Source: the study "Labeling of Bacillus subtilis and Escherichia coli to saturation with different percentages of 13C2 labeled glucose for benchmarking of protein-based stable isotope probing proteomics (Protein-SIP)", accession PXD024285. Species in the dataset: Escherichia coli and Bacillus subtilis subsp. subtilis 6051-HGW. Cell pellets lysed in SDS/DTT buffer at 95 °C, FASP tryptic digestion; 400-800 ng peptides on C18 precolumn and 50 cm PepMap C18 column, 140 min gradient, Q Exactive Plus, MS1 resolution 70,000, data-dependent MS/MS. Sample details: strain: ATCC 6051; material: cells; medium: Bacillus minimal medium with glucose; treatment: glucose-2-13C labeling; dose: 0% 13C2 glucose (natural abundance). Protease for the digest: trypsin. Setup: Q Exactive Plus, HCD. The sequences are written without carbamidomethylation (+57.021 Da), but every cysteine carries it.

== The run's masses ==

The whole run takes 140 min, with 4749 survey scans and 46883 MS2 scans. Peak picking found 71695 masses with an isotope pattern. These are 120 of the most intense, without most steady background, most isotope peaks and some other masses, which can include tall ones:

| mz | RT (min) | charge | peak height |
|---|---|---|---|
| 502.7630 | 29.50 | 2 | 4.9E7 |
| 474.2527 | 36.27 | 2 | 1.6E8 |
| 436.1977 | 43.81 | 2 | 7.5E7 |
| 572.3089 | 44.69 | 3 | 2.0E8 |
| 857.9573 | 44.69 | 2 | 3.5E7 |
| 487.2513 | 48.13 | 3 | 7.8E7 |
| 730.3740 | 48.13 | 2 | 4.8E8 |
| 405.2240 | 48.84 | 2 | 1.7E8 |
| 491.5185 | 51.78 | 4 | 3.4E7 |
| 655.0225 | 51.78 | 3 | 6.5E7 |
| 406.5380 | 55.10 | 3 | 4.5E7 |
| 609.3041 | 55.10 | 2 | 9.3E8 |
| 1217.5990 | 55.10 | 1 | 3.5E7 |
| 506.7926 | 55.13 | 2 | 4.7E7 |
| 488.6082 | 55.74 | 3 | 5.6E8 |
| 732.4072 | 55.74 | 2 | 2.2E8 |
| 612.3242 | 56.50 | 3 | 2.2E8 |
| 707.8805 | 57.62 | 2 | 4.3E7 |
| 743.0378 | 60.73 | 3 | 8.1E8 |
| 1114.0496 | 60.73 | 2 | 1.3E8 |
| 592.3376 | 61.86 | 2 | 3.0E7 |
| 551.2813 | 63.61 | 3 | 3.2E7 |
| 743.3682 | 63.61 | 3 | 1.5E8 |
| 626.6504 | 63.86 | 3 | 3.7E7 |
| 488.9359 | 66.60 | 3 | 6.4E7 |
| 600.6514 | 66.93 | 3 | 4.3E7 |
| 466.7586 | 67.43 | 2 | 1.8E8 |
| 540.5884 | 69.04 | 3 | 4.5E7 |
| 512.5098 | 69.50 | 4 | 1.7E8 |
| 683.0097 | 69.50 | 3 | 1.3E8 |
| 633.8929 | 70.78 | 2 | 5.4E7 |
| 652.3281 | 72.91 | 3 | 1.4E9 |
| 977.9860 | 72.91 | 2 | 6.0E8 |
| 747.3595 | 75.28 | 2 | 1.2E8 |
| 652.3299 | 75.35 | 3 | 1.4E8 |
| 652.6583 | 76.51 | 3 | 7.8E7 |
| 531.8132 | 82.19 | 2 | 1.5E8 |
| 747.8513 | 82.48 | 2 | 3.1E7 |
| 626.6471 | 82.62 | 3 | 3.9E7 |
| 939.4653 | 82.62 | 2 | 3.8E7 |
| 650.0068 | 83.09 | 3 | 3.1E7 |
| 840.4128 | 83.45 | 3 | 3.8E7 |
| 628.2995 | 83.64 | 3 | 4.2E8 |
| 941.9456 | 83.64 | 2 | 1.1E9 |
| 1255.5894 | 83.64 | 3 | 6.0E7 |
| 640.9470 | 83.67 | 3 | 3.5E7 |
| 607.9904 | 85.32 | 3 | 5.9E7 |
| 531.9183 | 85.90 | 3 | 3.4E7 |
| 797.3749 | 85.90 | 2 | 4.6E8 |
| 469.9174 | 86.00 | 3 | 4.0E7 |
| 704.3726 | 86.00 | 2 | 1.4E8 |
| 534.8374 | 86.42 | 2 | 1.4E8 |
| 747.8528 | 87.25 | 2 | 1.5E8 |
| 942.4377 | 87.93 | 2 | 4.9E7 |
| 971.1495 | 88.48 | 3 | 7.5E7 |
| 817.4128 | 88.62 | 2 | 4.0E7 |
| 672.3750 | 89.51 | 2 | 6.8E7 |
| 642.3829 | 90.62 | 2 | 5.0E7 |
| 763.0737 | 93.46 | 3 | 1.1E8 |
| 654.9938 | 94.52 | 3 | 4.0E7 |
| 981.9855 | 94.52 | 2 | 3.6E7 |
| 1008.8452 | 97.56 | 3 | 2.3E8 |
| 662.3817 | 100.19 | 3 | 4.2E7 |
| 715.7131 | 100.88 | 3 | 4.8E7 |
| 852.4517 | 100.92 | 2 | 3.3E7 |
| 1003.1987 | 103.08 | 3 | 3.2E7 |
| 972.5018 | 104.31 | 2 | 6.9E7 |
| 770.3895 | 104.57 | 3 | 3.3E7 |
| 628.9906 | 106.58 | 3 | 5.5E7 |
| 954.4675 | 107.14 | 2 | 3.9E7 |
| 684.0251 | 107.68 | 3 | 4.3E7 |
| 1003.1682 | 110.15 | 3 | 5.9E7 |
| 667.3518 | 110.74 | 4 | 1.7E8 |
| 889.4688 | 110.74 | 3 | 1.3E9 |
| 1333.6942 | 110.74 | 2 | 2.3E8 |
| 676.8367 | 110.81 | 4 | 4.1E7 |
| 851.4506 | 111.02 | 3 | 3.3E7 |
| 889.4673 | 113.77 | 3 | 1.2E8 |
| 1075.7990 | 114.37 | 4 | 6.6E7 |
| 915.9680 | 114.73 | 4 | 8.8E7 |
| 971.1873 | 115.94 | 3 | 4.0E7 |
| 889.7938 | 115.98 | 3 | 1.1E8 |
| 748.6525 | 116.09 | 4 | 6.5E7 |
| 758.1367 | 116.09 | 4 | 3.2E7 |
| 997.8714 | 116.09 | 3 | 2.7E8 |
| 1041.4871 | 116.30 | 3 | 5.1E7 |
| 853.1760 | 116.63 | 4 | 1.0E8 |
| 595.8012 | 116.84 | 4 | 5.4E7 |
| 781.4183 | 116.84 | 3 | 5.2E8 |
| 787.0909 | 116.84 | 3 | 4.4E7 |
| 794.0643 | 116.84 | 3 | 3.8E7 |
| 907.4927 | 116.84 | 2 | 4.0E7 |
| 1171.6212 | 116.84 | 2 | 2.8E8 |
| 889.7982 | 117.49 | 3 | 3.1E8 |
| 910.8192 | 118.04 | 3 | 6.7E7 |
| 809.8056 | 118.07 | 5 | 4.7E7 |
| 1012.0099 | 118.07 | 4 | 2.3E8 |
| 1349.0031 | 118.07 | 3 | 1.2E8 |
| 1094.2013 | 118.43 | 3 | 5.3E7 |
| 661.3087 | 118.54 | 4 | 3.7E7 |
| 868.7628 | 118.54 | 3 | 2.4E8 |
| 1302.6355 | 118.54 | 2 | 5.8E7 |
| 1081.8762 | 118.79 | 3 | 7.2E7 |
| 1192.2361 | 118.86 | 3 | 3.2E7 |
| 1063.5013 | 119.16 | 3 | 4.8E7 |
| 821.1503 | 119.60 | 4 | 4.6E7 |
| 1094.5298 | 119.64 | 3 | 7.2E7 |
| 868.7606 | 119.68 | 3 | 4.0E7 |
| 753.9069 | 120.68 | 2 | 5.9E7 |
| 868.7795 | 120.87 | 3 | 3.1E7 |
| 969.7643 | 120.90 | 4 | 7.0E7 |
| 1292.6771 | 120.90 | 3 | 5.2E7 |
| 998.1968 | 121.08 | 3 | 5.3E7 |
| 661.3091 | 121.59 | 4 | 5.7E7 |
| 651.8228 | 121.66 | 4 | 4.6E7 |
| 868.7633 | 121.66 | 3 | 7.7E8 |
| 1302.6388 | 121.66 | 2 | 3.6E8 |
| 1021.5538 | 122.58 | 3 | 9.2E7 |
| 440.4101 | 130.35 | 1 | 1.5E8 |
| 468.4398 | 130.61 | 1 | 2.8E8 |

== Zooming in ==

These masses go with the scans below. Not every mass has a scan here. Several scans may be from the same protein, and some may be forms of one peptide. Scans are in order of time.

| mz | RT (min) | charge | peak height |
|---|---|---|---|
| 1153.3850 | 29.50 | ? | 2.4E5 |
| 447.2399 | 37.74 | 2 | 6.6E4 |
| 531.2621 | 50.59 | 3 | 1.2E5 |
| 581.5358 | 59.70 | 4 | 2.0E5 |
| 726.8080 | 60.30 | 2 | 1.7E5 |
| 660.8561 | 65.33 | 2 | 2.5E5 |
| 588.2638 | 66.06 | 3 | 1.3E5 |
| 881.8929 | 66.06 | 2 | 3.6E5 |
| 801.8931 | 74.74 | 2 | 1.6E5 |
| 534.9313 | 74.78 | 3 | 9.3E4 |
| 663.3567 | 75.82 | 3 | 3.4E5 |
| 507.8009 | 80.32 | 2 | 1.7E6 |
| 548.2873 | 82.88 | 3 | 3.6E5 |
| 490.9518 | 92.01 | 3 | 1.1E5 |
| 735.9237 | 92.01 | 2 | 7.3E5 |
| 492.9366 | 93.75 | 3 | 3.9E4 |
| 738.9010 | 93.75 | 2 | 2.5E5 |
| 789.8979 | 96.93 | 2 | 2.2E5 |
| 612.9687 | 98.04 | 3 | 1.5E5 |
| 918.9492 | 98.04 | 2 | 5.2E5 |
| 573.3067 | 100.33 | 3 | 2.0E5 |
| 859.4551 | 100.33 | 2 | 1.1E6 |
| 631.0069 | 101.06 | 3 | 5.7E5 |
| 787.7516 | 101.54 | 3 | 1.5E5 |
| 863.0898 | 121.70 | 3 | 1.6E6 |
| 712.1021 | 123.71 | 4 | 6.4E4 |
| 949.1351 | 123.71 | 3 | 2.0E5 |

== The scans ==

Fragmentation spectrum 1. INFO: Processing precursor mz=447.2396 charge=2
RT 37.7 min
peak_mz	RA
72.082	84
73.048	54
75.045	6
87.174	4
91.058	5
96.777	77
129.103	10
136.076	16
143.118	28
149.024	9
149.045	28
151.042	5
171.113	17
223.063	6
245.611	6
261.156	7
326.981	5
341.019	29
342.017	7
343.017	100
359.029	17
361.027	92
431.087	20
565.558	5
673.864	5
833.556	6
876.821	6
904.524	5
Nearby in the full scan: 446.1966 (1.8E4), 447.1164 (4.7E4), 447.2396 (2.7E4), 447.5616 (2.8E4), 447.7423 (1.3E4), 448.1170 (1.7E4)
Match: VAAEYVNK
How sure: very low
Explained peaks: 72.08 imm V | 129.10 y1-H2O+ | 136.08 imm Y | 143.12 a2+ | 171.11 b2+ | 261.16 y2+

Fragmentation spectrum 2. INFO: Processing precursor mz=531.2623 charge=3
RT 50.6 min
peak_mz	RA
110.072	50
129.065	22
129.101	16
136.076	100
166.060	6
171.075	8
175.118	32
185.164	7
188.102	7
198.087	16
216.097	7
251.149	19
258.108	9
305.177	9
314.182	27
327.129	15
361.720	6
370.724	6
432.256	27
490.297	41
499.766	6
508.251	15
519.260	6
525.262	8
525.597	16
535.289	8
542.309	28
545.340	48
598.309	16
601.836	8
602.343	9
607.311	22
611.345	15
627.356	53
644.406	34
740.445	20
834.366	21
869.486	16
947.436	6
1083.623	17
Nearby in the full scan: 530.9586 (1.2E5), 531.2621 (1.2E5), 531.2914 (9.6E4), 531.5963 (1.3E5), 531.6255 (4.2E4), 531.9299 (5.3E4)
Match: QSYGSAEEIHTITR
How sure: very high
Explained peaks: 110.07 imm H | 136.08 imm Y | 175.12 y1+ | 188.10 a2+ | 198.09 b2-H2O+ | 216.10 b2+ | 251.15 internal-IH | 305.18 y5-H2O++ | 314.18 y5++ | 361.72 y6-H2O++ | 370.72 y6++ | 490.30 y4+ | 499.77 y8++ | 525.26 precursor-H2O+++ | 535.29 y9++ | 598.31 y11-H2O++ | 607.31 y11++ | 627.36 y5+ | 740.45 y6+ | 869.49 y7+
Probable second peptide in the scan: GAEIHPNDIVIKER [z=3] - 129.07 b2+ | 258.11 b3+ | 432.26 y3+ | 508.25 b5+ | 545.34 y4+ | 644.41 y5+

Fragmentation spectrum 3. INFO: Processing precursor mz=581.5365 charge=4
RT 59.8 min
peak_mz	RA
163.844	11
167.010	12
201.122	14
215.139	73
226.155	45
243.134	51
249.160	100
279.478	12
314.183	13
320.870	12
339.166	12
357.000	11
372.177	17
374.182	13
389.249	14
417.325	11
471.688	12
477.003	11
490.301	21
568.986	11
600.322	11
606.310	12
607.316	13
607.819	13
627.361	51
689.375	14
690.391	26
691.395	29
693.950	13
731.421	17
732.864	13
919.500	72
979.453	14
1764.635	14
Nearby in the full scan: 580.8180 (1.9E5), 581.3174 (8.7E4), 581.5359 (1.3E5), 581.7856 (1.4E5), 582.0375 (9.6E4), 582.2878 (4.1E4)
Relative to scan 2, the neutral mass is about 731.35 Da heavier. Recurring here: that scan's y4+, y5+, y5++ and y11++.
Match: YLDDPKQSYGSAEEIHTITR
How sure: high
Explained peaks: 249.16 a2+ | 314.18 y5++ | 372.18 internal-EEI | 389.25 y3+ | 490.30 y4+ | 606.31 y16+++ | 607.32 y11++ | 607.82 y11++ isotope | 627.36 y5+

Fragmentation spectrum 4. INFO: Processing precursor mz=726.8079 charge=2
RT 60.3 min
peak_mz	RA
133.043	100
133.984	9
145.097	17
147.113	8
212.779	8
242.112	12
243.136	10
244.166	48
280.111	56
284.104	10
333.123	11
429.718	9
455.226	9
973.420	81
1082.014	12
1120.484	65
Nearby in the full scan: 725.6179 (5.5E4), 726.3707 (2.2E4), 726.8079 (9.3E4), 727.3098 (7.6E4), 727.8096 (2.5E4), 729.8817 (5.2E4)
Match: TACFGSGDYSYPK
How sure: high
Explained peaks: 133.04 imm C(cam) | 145.10 a2+ | 147.11 y1+ | 244.17 y2+ | 333.12 b3+ | 973.42 y9+ | 1120.48 y10+

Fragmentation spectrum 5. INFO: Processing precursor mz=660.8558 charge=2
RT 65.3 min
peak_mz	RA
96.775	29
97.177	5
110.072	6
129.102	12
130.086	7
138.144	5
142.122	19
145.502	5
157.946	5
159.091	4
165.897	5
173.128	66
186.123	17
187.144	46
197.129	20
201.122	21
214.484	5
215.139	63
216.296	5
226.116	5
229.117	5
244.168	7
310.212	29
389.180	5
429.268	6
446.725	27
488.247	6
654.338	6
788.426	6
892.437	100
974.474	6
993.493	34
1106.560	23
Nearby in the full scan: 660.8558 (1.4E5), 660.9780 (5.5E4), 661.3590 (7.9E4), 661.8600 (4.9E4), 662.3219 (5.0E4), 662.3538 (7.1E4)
Match: ITITPQYVEEK
How sure: high
Explained peaks: 129.10 y1-H2O+ | 130.09 y1-NH3+ | 187.14 a2+ | 197.13 b2-H2O+ | 201.12 internal-VE-CO | 215.14 b2+ | 226.12 internal-PQ | 229.12 internal-VE | 310.21 b3-H2O+ | 389.18 internal-PQY | 429.27 b4+ | 446.73 y7++ | 488.25 y8-H2O++ | 892.44 y7+ | 993.49 y8+ | 1106.56 y9+

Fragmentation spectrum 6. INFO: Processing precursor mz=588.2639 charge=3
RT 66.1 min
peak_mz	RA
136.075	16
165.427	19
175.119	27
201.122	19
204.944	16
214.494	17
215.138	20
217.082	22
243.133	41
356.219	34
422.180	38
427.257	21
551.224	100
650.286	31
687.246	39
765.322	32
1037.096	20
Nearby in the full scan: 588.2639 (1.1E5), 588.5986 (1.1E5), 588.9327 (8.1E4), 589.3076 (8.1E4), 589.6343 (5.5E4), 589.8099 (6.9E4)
Match: IELAPETDEDVESCR
How sure: very high
Explained peaks: 175.12 y1+ | 215.14 a2+ | 217.08 internal-TD | 243.13 b2+ | 356.22 b3+ | 422.18 y3+ | 427.26 b4+ | 551.22 y4+ | 650.29 y5+ | 687.25 internal-PETDED | 765.32 y6+

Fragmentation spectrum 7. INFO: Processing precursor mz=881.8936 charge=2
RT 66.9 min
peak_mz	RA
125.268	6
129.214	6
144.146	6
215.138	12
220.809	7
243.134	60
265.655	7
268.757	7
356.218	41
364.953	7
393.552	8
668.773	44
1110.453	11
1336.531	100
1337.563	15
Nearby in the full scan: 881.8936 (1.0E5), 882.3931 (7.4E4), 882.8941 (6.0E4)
Match: IELAPETDEDVESCR
How sure: high
Explained peaks: 215.14 a2+ | 243.13 b2+ | 356.22 b3+ | 668.77 y11++ | 1336.53 y11+

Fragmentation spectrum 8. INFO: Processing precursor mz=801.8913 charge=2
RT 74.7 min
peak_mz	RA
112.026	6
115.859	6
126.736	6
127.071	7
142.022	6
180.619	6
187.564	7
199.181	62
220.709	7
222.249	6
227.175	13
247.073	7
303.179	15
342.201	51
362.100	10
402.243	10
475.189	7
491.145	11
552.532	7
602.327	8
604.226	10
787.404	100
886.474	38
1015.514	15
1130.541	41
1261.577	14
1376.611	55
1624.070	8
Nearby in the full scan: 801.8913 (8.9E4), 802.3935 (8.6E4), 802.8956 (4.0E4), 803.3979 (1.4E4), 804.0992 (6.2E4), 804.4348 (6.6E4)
Match: LIDMDEVGQEAVQR
How sure: very high
Explained peaks: 199.18 a2+ | 227.18 b2+ | 247.07 internal-DM | 303.18 y2+ | 342.20 b3+ | 362.10 internal-DMD | 402.24 y3+ | 491.15 internal-DMDE | 602.33 y5+ | 787.40 y7+ | 886.47 y8+ | 1015.51 y9+ | 1130.54 y10+ | 1261.58 y11+ | 1376.61 y12+

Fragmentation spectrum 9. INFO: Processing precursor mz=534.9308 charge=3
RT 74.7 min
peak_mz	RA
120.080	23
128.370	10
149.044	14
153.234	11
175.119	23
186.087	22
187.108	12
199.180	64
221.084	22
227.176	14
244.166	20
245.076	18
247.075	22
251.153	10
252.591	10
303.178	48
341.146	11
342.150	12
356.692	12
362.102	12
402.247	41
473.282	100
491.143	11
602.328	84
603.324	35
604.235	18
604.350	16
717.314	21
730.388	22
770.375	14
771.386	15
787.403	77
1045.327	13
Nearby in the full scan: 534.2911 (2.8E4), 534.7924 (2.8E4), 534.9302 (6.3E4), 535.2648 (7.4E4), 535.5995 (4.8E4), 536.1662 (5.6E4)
The same neutral mass as scan 8, at another charge and at about the same time. Shared peaks include that scan's b2+, y2+, y3+, y5+ and y7+.
Match: LIDMDEVGQEAVQR
How sure: very high
Explained peaks: 175.12 y1+ | 186.09 internal-GQ | 199.18 a2+ | 227.18 b2+ | 245.08 internal-DE | 247.08 internal-DM | 303.18 y2+ | 356.69 y6-H2O++ | 362.10 internal-DMD | 402.25 y3+ | 473.28 y4+ | 491.14 internal-DMDE | 602.33 y5+ | 717.31 b6+ | 730.39 y6+ | 770.38 y7-NH3+ | 787.40 y7+

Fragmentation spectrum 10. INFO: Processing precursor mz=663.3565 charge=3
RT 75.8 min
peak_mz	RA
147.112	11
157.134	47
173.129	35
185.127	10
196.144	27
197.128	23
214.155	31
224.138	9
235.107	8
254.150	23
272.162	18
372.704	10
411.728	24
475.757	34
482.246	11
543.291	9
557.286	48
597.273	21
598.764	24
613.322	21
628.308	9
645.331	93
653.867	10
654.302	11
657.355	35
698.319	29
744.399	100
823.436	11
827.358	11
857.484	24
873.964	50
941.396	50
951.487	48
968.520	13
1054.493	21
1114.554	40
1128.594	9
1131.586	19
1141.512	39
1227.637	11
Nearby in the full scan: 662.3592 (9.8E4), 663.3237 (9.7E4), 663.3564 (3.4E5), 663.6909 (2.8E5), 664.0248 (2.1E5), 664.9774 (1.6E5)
Match: QIVDRLDQYIVGQQNAK
How sure: high
Explained peaks: 147.11 y1+ | 214.16 a2+ | 224.14 b2-H2O+ | 372.70 y7++ | 411.73 b7-H2O++ | 475.76 b8-H2O++ | 557.29 b9-H2O++ | 628.31 y6-NH3+ | 645.33 y6+ | 657.36 precursor-H2O+++ | 744.40 y7+ | 823.44 b7-NH3+ | 857.48 y8+ | 873.96 y15++ | 951.49 b8-NH3+ | 968.52 b8+ | 1114.55 b9-NH3+ | 1131.59 b9+ | 1227.64 b10-NH3+
Probable second peptide in the scan: ALSLNETDGFMK [z=2] - 185.13 b2+ | 272.16 b3+ | 482.25 y4+ | 597.27 y5+ | 698.32 y6+ | 827.36 y7+ | 1054.49 y9+

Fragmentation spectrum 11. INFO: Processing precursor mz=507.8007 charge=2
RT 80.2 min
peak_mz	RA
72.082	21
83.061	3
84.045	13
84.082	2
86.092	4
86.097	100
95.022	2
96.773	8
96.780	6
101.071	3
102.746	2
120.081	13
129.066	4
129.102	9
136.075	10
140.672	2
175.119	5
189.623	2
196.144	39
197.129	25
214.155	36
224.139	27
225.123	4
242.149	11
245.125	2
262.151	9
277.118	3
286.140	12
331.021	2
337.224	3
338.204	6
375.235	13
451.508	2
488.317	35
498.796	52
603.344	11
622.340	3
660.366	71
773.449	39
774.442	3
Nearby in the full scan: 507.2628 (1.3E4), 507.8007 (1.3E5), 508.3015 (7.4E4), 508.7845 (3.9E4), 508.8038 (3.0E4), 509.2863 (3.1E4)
Match: QLIGDILSR
How sure: very high
Explained peaks: 84.05 imm Q-NH3 | 86.10 imm L/I | 101.07 a1+ | 175.12 y1+ | 214.16 a2+ | 224.14 b2-H2O+ | 225.12 b2-NH3+ | 242.15 b2+ | 245.13 y2-NH3+ | 262.15 y2+ | 286.14 internal-IGD | 337.22 b3-H2O+ | 338.20 b3-NH3+ | 375.24 y3+ | 488.32 y4+ | 498.80 precursor-H2O++ | 603.34 y5+ | 660.37 y6+ | 773.45 y7+

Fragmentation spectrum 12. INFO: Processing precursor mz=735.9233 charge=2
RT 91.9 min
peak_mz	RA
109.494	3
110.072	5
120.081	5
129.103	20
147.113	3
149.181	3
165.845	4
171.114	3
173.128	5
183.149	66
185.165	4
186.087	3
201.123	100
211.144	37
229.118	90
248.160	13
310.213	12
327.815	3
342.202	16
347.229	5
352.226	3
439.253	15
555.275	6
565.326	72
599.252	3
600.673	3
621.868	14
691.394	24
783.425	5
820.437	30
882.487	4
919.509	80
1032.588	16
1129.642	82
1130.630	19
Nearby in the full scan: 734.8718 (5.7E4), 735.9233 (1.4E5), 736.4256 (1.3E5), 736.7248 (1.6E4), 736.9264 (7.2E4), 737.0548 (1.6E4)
Match: DILPIVEGSTVVTK
How sure: very high
Explained peaks: 129.10 y1-H2O+ | 147.11 y1+ | 183.15 internal-LP-CO | 201.12 a2+ | 211.14 internal-LP | 229.12 b2+ | 248.16 y2+ | 310.21 internal-PIV | 342.20 b3+ | 347.23 y3+ | 439.25 b4+ | 565.33 y11++ | 621.87 y12++ | 691.39 y7+ | 820.44 y8+ | 919.51 y9+ | 1032.59 y10+ | 1129.64 y11+

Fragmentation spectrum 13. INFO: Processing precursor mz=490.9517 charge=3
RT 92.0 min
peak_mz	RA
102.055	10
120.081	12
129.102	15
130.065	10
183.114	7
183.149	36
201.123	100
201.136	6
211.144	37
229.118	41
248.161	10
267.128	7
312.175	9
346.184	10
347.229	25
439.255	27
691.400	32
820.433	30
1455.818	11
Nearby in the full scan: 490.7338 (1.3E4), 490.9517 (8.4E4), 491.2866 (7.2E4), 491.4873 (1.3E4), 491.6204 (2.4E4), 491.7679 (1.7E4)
The same neutral mass as scan 12, in a different charge state and at about the same time. The peaks in common include that scan's b2+, b4+, y2+, y3+, y7+ and y8+.
Match: DILPIVEGSTVVTK
How sure: high
Explained peaks: 102.06 imm E | 129.10 y1-H2O+ | 183.15 internal-LP-CO | 201.12 a2+ | 211.14 internal-LP | 229.12 b2+ | 248.16 y2+ | 347.23 y3+ | 439.26 b4+ | 691.40 y7+ | 820.43 y8+

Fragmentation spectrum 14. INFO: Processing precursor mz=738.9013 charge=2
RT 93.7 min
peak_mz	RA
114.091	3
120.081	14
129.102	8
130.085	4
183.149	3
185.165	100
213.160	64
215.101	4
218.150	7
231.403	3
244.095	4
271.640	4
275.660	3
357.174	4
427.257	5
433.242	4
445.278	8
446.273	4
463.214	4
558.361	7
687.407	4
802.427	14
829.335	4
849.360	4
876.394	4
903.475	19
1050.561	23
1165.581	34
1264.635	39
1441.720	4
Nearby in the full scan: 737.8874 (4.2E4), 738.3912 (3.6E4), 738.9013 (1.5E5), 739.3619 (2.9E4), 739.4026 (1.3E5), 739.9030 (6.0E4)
Match: VIVDFTDEIGAVAK
How sure: very high
Explained peaks: 120.08 imm F | 129.10 y1-H2O+ | 130.09 y1-NH3+ | 185.17 a2+ | 213.16 b2+ | 215.10 internal-VD | 218.15 y2+ | 427.26 b4+ | 445.28 y5+ | 558.36 y6+ | 687.41 y7+ | 802.43 y8+ | 903.48 y9+ | 1050.56 y10+ | 1165.58 y11+ | 1264.64 y12+

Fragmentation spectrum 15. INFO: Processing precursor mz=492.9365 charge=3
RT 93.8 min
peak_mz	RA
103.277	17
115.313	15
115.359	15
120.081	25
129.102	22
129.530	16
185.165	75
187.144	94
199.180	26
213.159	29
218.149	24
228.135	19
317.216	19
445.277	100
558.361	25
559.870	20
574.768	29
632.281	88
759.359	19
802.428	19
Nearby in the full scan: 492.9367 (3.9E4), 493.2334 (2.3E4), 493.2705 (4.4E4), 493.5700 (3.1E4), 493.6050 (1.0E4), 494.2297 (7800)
Same neutral mass as scan 14, in a different charge state and at about the same time. Shared peaks include scan 14's b2+, y2+, y5+, y6+ and y8+.
Match: VIVDFTDEIGAVAK
How sure: high
Explained peaks: 120.08 imm F | 129.10 y1-H2O+ | 185.17 a2+ | 213.16 b2+ | 218.15 y2+ | 228.14 internal-GAV | 317.22 y3+ | 445.28 y5+ | 558.36 y6+ | 574.77 y11-NH3++ | 802.43 y8+

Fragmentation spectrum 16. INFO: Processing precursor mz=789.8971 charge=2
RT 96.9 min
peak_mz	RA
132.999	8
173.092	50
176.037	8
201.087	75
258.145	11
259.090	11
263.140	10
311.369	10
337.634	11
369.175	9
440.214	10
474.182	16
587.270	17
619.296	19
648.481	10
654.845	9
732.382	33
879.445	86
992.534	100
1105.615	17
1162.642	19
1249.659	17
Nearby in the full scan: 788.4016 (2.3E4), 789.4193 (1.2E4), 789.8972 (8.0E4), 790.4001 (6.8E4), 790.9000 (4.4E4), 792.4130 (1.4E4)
Match: AEESGIIFIDEIDK
How sure: very high
Explained peaks: 173.09 a2+ | 201.09 b2+ | 258.15 internal-SGI | 474.18 b5+ | 587.27 b6+ | 619.30 y5+ | 732.38 y6+ | 879.45 y7+ | 992.53 y8+ | 1105.62 y9+ | 1162.64 y10+ | 1249.66 y11+

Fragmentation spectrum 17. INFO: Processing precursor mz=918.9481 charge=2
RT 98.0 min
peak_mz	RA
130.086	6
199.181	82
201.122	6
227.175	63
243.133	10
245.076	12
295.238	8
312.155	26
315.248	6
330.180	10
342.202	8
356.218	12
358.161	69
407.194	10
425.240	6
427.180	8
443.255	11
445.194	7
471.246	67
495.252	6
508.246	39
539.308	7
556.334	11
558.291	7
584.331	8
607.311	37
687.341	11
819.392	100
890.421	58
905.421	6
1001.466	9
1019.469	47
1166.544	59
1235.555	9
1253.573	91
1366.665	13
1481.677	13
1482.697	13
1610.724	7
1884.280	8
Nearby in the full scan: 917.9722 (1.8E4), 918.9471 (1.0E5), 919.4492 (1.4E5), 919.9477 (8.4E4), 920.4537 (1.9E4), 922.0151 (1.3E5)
Match: LLEDLSFEAPDVTMEK
How sure: very high
Explained peaks: 130.09 y1-NH3+ | 199.18 a2+ | 201.12 internal-LS | 227.18 b2+ | 243.13 internal-LE | 245.08 internal-ED | 312.16 internal-PDV | 356.22 b3+ | 358.16 internal-LED | 407.19 y3+ | 445.19 internal-EDLS | 471.25 b4+ | 508.25 y4+ | 556.33 a5+ | 584.33 b5+ | 607.31 y5+ | 819.39 y7+ | 890.42 y8+ | 1001.47 y9-H2O+ | 1019.47 y9+ | 1166.54 y10+ | 1235.56 y11-H2O+ | 1253.57 y11+ | 1366.67 y12+ | 1481.68 y13+ | 1610.72 y14+

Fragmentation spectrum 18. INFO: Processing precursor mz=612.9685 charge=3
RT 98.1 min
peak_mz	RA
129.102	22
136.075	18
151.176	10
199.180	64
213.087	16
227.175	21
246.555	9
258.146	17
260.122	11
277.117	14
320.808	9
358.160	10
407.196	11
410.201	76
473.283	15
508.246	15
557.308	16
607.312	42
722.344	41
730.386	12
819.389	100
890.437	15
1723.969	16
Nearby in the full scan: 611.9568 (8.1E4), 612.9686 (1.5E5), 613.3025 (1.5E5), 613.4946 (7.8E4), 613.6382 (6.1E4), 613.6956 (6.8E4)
Same neutral mass as scan 17, at another charge and at about the same time. The peaks in common include scan 17's b2+, y3+, y4+, y5+, y7+ and y8+.
Match: LLEDLSFEAPDVTMEK
How sure: high
Explained peaks: 129.10 y1-H2O+ | 199.18 a2+ | 213.09 internal-PD | 227.18 b2+ | 258.15 y2-H2O+ | 277.12 internal-FE | 358.16 internal-LED | 407.20 y3+ | 410.20 y7++ | 508.25 y4+ | 607.31 y5+ | 722.34 y6+ | 819.39 y7+ | 890.44 y8+

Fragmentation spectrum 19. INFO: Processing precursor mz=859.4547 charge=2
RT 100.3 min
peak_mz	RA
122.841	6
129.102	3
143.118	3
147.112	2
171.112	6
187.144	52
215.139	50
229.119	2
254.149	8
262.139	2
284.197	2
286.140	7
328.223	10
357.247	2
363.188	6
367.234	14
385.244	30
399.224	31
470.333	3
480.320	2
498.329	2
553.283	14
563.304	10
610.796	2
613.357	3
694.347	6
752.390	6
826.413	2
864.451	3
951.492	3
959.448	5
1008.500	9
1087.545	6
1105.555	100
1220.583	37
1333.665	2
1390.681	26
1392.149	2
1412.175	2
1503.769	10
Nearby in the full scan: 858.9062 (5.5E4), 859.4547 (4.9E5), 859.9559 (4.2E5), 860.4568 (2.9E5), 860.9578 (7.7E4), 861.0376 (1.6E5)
Match: TIIGIDPGSGIMSLTDK
How sure: very high
Explained peaks: 129.10 y1-H2O+ | 143.12 internal-IG-CO | 147.11 y1+ | 171.11 internal-IG | 187.14 a2+ | 215.14 b2+ | 229.12 internal-ID | 262.14 y2+ | 284.20 internal-IIG | 286.14 internal-GID | 328.22 b3+ | 357.25 a4+ | 363.19 y3+ | 367.23 b4-H2O+ | 385.24 b4+ | 399.22 internal-IGID | 470.33 a5+ | 480.32 b5-H2O+ | 498.33 b5+ | 553.28 y11++ | 563.30 y5+ | 610.80 y12++ | 613.36 b6+ | 694.35 y6+ | 752.39 y15++ | 864.45 y8+ | 1008.50 y10+ | 1087.55 y11-H2O+ | 1105.56 y11+ | 1220.58 y12+ | 1333.67 y13+ | 1390.68 y14+ | 1503.77 y15+

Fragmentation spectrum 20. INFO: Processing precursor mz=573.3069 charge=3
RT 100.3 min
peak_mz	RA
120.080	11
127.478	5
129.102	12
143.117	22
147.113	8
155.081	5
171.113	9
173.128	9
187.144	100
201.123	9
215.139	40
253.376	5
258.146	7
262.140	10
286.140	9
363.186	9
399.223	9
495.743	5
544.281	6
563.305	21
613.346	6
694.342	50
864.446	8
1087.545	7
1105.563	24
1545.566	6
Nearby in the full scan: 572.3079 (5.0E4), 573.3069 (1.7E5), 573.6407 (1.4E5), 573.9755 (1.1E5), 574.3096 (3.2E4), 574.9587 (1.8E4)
The same neutral mass as scan 19, in a different charge state and at about the same time. Shared peaks include that scan's b6+, y1+, y2+, y3+, y5+, y6+, y8+ and y11+.
Match: TIIGIDPGSGIMSLTDK
How sure: very high
Explained peaks: 129.10 y1-H2O+ | 143.12 internal-IG-CO | 147.11 y1+ | 155.08 internal-PG | 171.11 internal-IG | 173.13 internal-SL-CO | 187.14 a2+ | 201.12 internal-SL | 215.14 b2+ | 258.15 internal-SGI | 262.14 y2+ | 286.14 internal-GID | 363.19 y3+ | 399.22 internal-IGID | 495.74 y10-H2O++ | 544.28 y11-H2O++ | 563.31 y5+ | 613.35 b6+ | 694.34 y6+ | 864.45 y8+ | 1087.55 y11-H2O+ | 1105.56 y11+

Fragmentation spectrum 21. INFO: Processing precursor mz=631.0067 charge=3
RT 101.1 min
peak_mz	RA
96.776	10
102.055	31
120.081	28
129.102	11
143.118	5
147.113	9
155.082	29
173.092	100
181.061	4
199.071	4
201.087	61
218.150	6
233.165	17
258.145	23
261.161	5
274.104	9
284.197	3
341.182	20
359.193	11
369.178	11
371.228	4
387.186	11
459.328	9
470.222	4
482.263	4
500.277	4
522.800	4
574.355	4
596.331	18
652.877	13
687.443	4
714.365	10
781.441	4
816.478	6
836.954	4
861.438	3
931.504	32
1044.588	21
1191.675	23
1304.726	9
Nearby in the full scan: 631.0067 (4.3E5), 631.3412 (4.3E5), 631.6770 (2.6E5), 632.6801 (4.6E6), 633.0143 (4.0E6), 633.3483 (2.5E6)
Relative to scan 16, this peptide measures about 312.22 Da heavier. Recurring here: that scan's b2+. Shifted by that mass: scan 16's y5+ to 931.50 (y8+ here), y6+ to 1044.59 (y9+ here), y7+ to 1191.68 (y10+ here), y8+ to 1304.73 (y11+ here).
Match: AEESGIIFIDEIDKIAK
How sure: very high
Explained peaks: 102.06 imm E | 120.08 imm F | 129.10 y1-H2O+ | 147.11 y1+ | 173.09 a2+ | 201.09 b2+ | 218.15 y2+ | 233.17 internal-IF-CO | 258.15 internal-SGI | 261.16 internal-IF | 274.10 internal-ESG | 284.20 internal-GII | 371.23 internal-SGII | 387.19 internal-ESGI | 459.33 y4+ | 522.80 y9++ | 574.36 y5+ | 596.33 y10++ | 652.88 y11++ | 687.44 y6+ | 781.44 y14++ | 816.48 y7+ | 836.95 y15-H2O++ | 931.50 y8+ | 1044.59 y9+ | 1191.68 y10+ | 1304.73 y11+

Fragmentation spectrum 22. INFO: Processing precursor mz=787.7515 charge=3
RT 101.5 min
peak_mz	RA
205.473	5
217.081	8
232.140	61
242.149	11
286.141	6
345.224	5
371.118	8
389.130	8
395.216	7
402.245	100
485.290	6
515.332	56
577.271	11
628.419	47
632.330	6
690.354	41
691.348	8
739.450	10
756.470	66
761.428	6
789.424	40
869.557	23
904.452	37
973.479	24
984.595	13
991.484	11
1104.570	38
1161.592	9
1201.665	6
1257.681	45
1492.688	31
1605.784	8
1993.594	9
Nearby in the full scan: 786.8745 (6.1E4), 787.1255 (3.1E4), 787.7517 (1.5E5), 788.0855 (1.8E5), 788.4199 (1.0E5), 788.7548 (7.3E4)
Match: RYEQLVDSLGDTDIQLLGIGR
How sure: very high
Explained peaks: 217.08 internal-DT | 232.14 y2+ | 242.15 internal-QL | 286.14 internal-LGD | 345.22 y3+ | 389.13 internal-GDTD | 395.22 b6++ | 402.25 y4+ | 515.33 y5+ | 577.27 b4+ | 628.42 y6+ | 690.35 b5+ | 739.45 y7-NH3+ | 756.47 y7+ | 761.43 a6+ | 789.42 b6+ | 869.56 y8+ | 904.45 b7+ | 973.48 b8-H2O+ | 991.48 b8+ | 1104.57 b9+ | 1161.59 b10+ | 1257.68 y12+ | 1492.69 b13+ | 1605.78 b14+

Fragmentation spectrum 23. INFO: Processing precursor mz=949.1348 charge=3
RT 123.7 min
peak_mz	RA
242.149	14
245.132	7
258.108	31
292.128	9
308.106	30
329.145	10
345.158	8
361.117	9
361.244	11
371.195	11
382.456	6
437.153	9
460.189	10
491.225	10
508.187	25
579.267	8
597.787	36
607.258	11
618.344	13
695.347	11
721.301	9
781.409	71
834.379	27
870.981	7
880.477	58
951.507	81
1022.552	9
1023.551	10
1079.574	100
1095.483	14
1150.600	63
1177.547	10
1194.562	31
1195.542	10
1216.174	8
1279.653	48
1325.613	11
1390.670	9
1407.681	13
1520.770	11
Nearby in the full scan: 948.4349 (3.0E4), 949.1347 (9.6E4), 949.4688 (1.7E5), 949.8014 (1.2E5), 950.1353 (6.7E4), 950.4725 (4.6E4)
Match: FCEAVNLFNVMLQEAGAAVYQETLK
How sure: very high
Explained peaks: 242.15 internal-LQ | 245.13 internal-ML | 258.11 internal-QE | 292.13 internal-YQ | 308.11 b2+ | 329.15 internal-QEA | 345.16 internal-NVM | 361.12 internal-CEA | 361.24 y3+ | 371.20 internal-LQE | 437.15 b3+ | 460.19 internal-CEAV | 508.19 b4+ | 607.26 b5+ | 618.34 y5+ | 695.35 y13-H2O++ | 721.30 b6+ | 781.41 y6+ | 834.38 b7+ | 880.48 y7+ | 951.51 y8+ | 1022.55 y9+ | 1023.55 y9+ isotope | 1079.57 y10+ | 1095.48 b9+ | 1150.60 y11+ | 1177.55 b10-NH3+ | 1194.56 b10+ | 1279.65 y12+ | 1325.61 b11+ | 1390.67 y13-NH3+

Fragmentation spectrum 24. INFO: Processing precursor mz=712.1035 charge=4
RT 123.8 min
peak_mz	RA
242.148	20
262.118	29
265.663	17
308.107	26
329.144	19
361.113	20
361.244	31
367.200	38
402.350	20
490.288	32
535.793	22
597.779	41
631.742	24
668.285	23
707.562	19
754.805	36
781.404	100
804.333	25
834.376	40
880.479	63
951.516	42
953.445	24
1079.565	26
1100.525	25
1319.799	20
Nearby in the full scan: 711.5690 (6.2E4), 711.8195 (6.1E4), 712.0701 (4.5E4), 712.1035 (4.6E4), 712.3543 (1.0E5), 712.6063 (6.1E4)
Same neutral mass as scan 23, in a different charge state and at about the same time. Shared peaks include scan 23's b2+, b7+, y3+, y6+, y7+, y8+ and y10+.
Match: FCEAVNLFNVMLQEAGAAVYQETLK
How sure: high
Explained peaks: 242.15 internal-LQ | 262.12 internal-FN | 308.11 b2+ | 329.14 internal-QEA | 361.24 y3+ | 490.29 y4+ | 781.40 y6+ | 834.38 b7+ | 880.48 y7+ | 951.52 y8+ | 1079.57 y10+

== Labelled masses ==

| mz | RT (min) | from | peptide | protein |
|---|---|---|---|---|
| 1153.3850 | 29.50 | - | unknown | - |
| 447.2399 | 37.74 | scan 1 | VAAEYVNK (only a guess) | opuAC, if the peptide is right |
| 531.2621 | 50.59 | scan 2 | QSYGSAEEIHTITR | opuAC |
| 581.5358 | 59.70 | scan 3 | YLDDPKQSYGSAEEIHTITR | opuAC |
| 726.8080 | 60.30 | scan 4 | TACFGSGDYSYPK | ykuN |
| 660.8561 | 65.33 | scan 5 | ITITPQYVEEK | clpY |
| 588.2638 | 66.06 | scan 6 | IELAPETDEDVESCR | ykuN |
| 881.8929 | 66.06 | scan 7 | IELAPETDEDVESCR | ykuN |
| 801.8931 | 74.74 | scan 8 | LIDMDEVGQEAVQR | clpY |
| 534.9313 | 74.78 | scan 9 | LIDMDEVGQEAVQR | clpY |
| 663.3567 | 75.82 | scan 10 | QIVDRLDQYIVGQQNAK | clpY |
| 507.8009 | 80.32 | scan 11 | QLIGDILSR | ndk |
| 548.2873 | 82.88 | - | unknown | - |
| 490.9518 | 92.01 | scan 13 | DILPIVEGSTVVTK | clpY |
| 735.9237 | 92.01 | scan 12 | DILPIVEGSTVVTK | clpY |
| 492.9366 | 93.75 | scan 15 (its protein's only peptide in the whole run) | VIVDFTDEIGAVAK | yorQ (rests on one peptide) |
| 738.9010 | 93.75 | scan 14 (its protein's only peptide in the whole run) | VIVDFTDEIGAVAK | yorQ (rests on one peptide) |
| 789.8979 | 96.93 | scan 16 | AEESGIIFIDEIDK | clpY |
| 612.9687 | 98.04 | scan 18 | LLEDLSFEAPDVTMEK | clpY |
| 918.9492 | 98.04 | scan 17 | LLEDLSFEAPDVTMEK | clpY |
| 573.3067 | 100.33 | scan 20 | TIIGIDPGSGIMSLTDK | opuAC |
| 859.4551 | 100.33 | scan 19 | TIIGIDPGSGIMSLTDK | opuAC |
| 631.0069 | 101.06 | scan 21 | AEESGIIFIDEIDKIAK | clpY |
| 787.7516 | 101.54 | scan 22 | RYEQLVDSLGDTDIQLLGIGR | nagB |
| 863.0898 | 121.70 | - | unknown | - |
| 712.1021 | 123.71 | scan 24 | FCEAVNLFNVMLQEAGAAVYQETLK | ykuN |
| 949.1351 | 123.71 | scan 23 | FCEAVNLFNVMLQEAGAAVYQETLK | ykuN |

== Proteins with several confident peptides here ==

- Scans 2, 3, 19 and 20: 3 peptides of Glycine betaine-binding protein OpuAC (opuAC, P46922). These scans cover residues 38-54 and 106-125 of its 293 residues. Scan 1 may belong here too.
- Scans 4, 6, 7, 23 and 24: 3 peptides of Probable flavodoxin 1 (ykuN, O34737). These scans cover residues 85-137 of its 158 residues.
- Scans 5, 8, 9, 10, 12, 13, 16, 17, 18 and 21: 7 peptides of ATP-dependent protease ATPase subunit ClpY (clpY, P39778). These scans cover residues 10-26, 256-286, 304-317 and 426-452 of its 467 residues.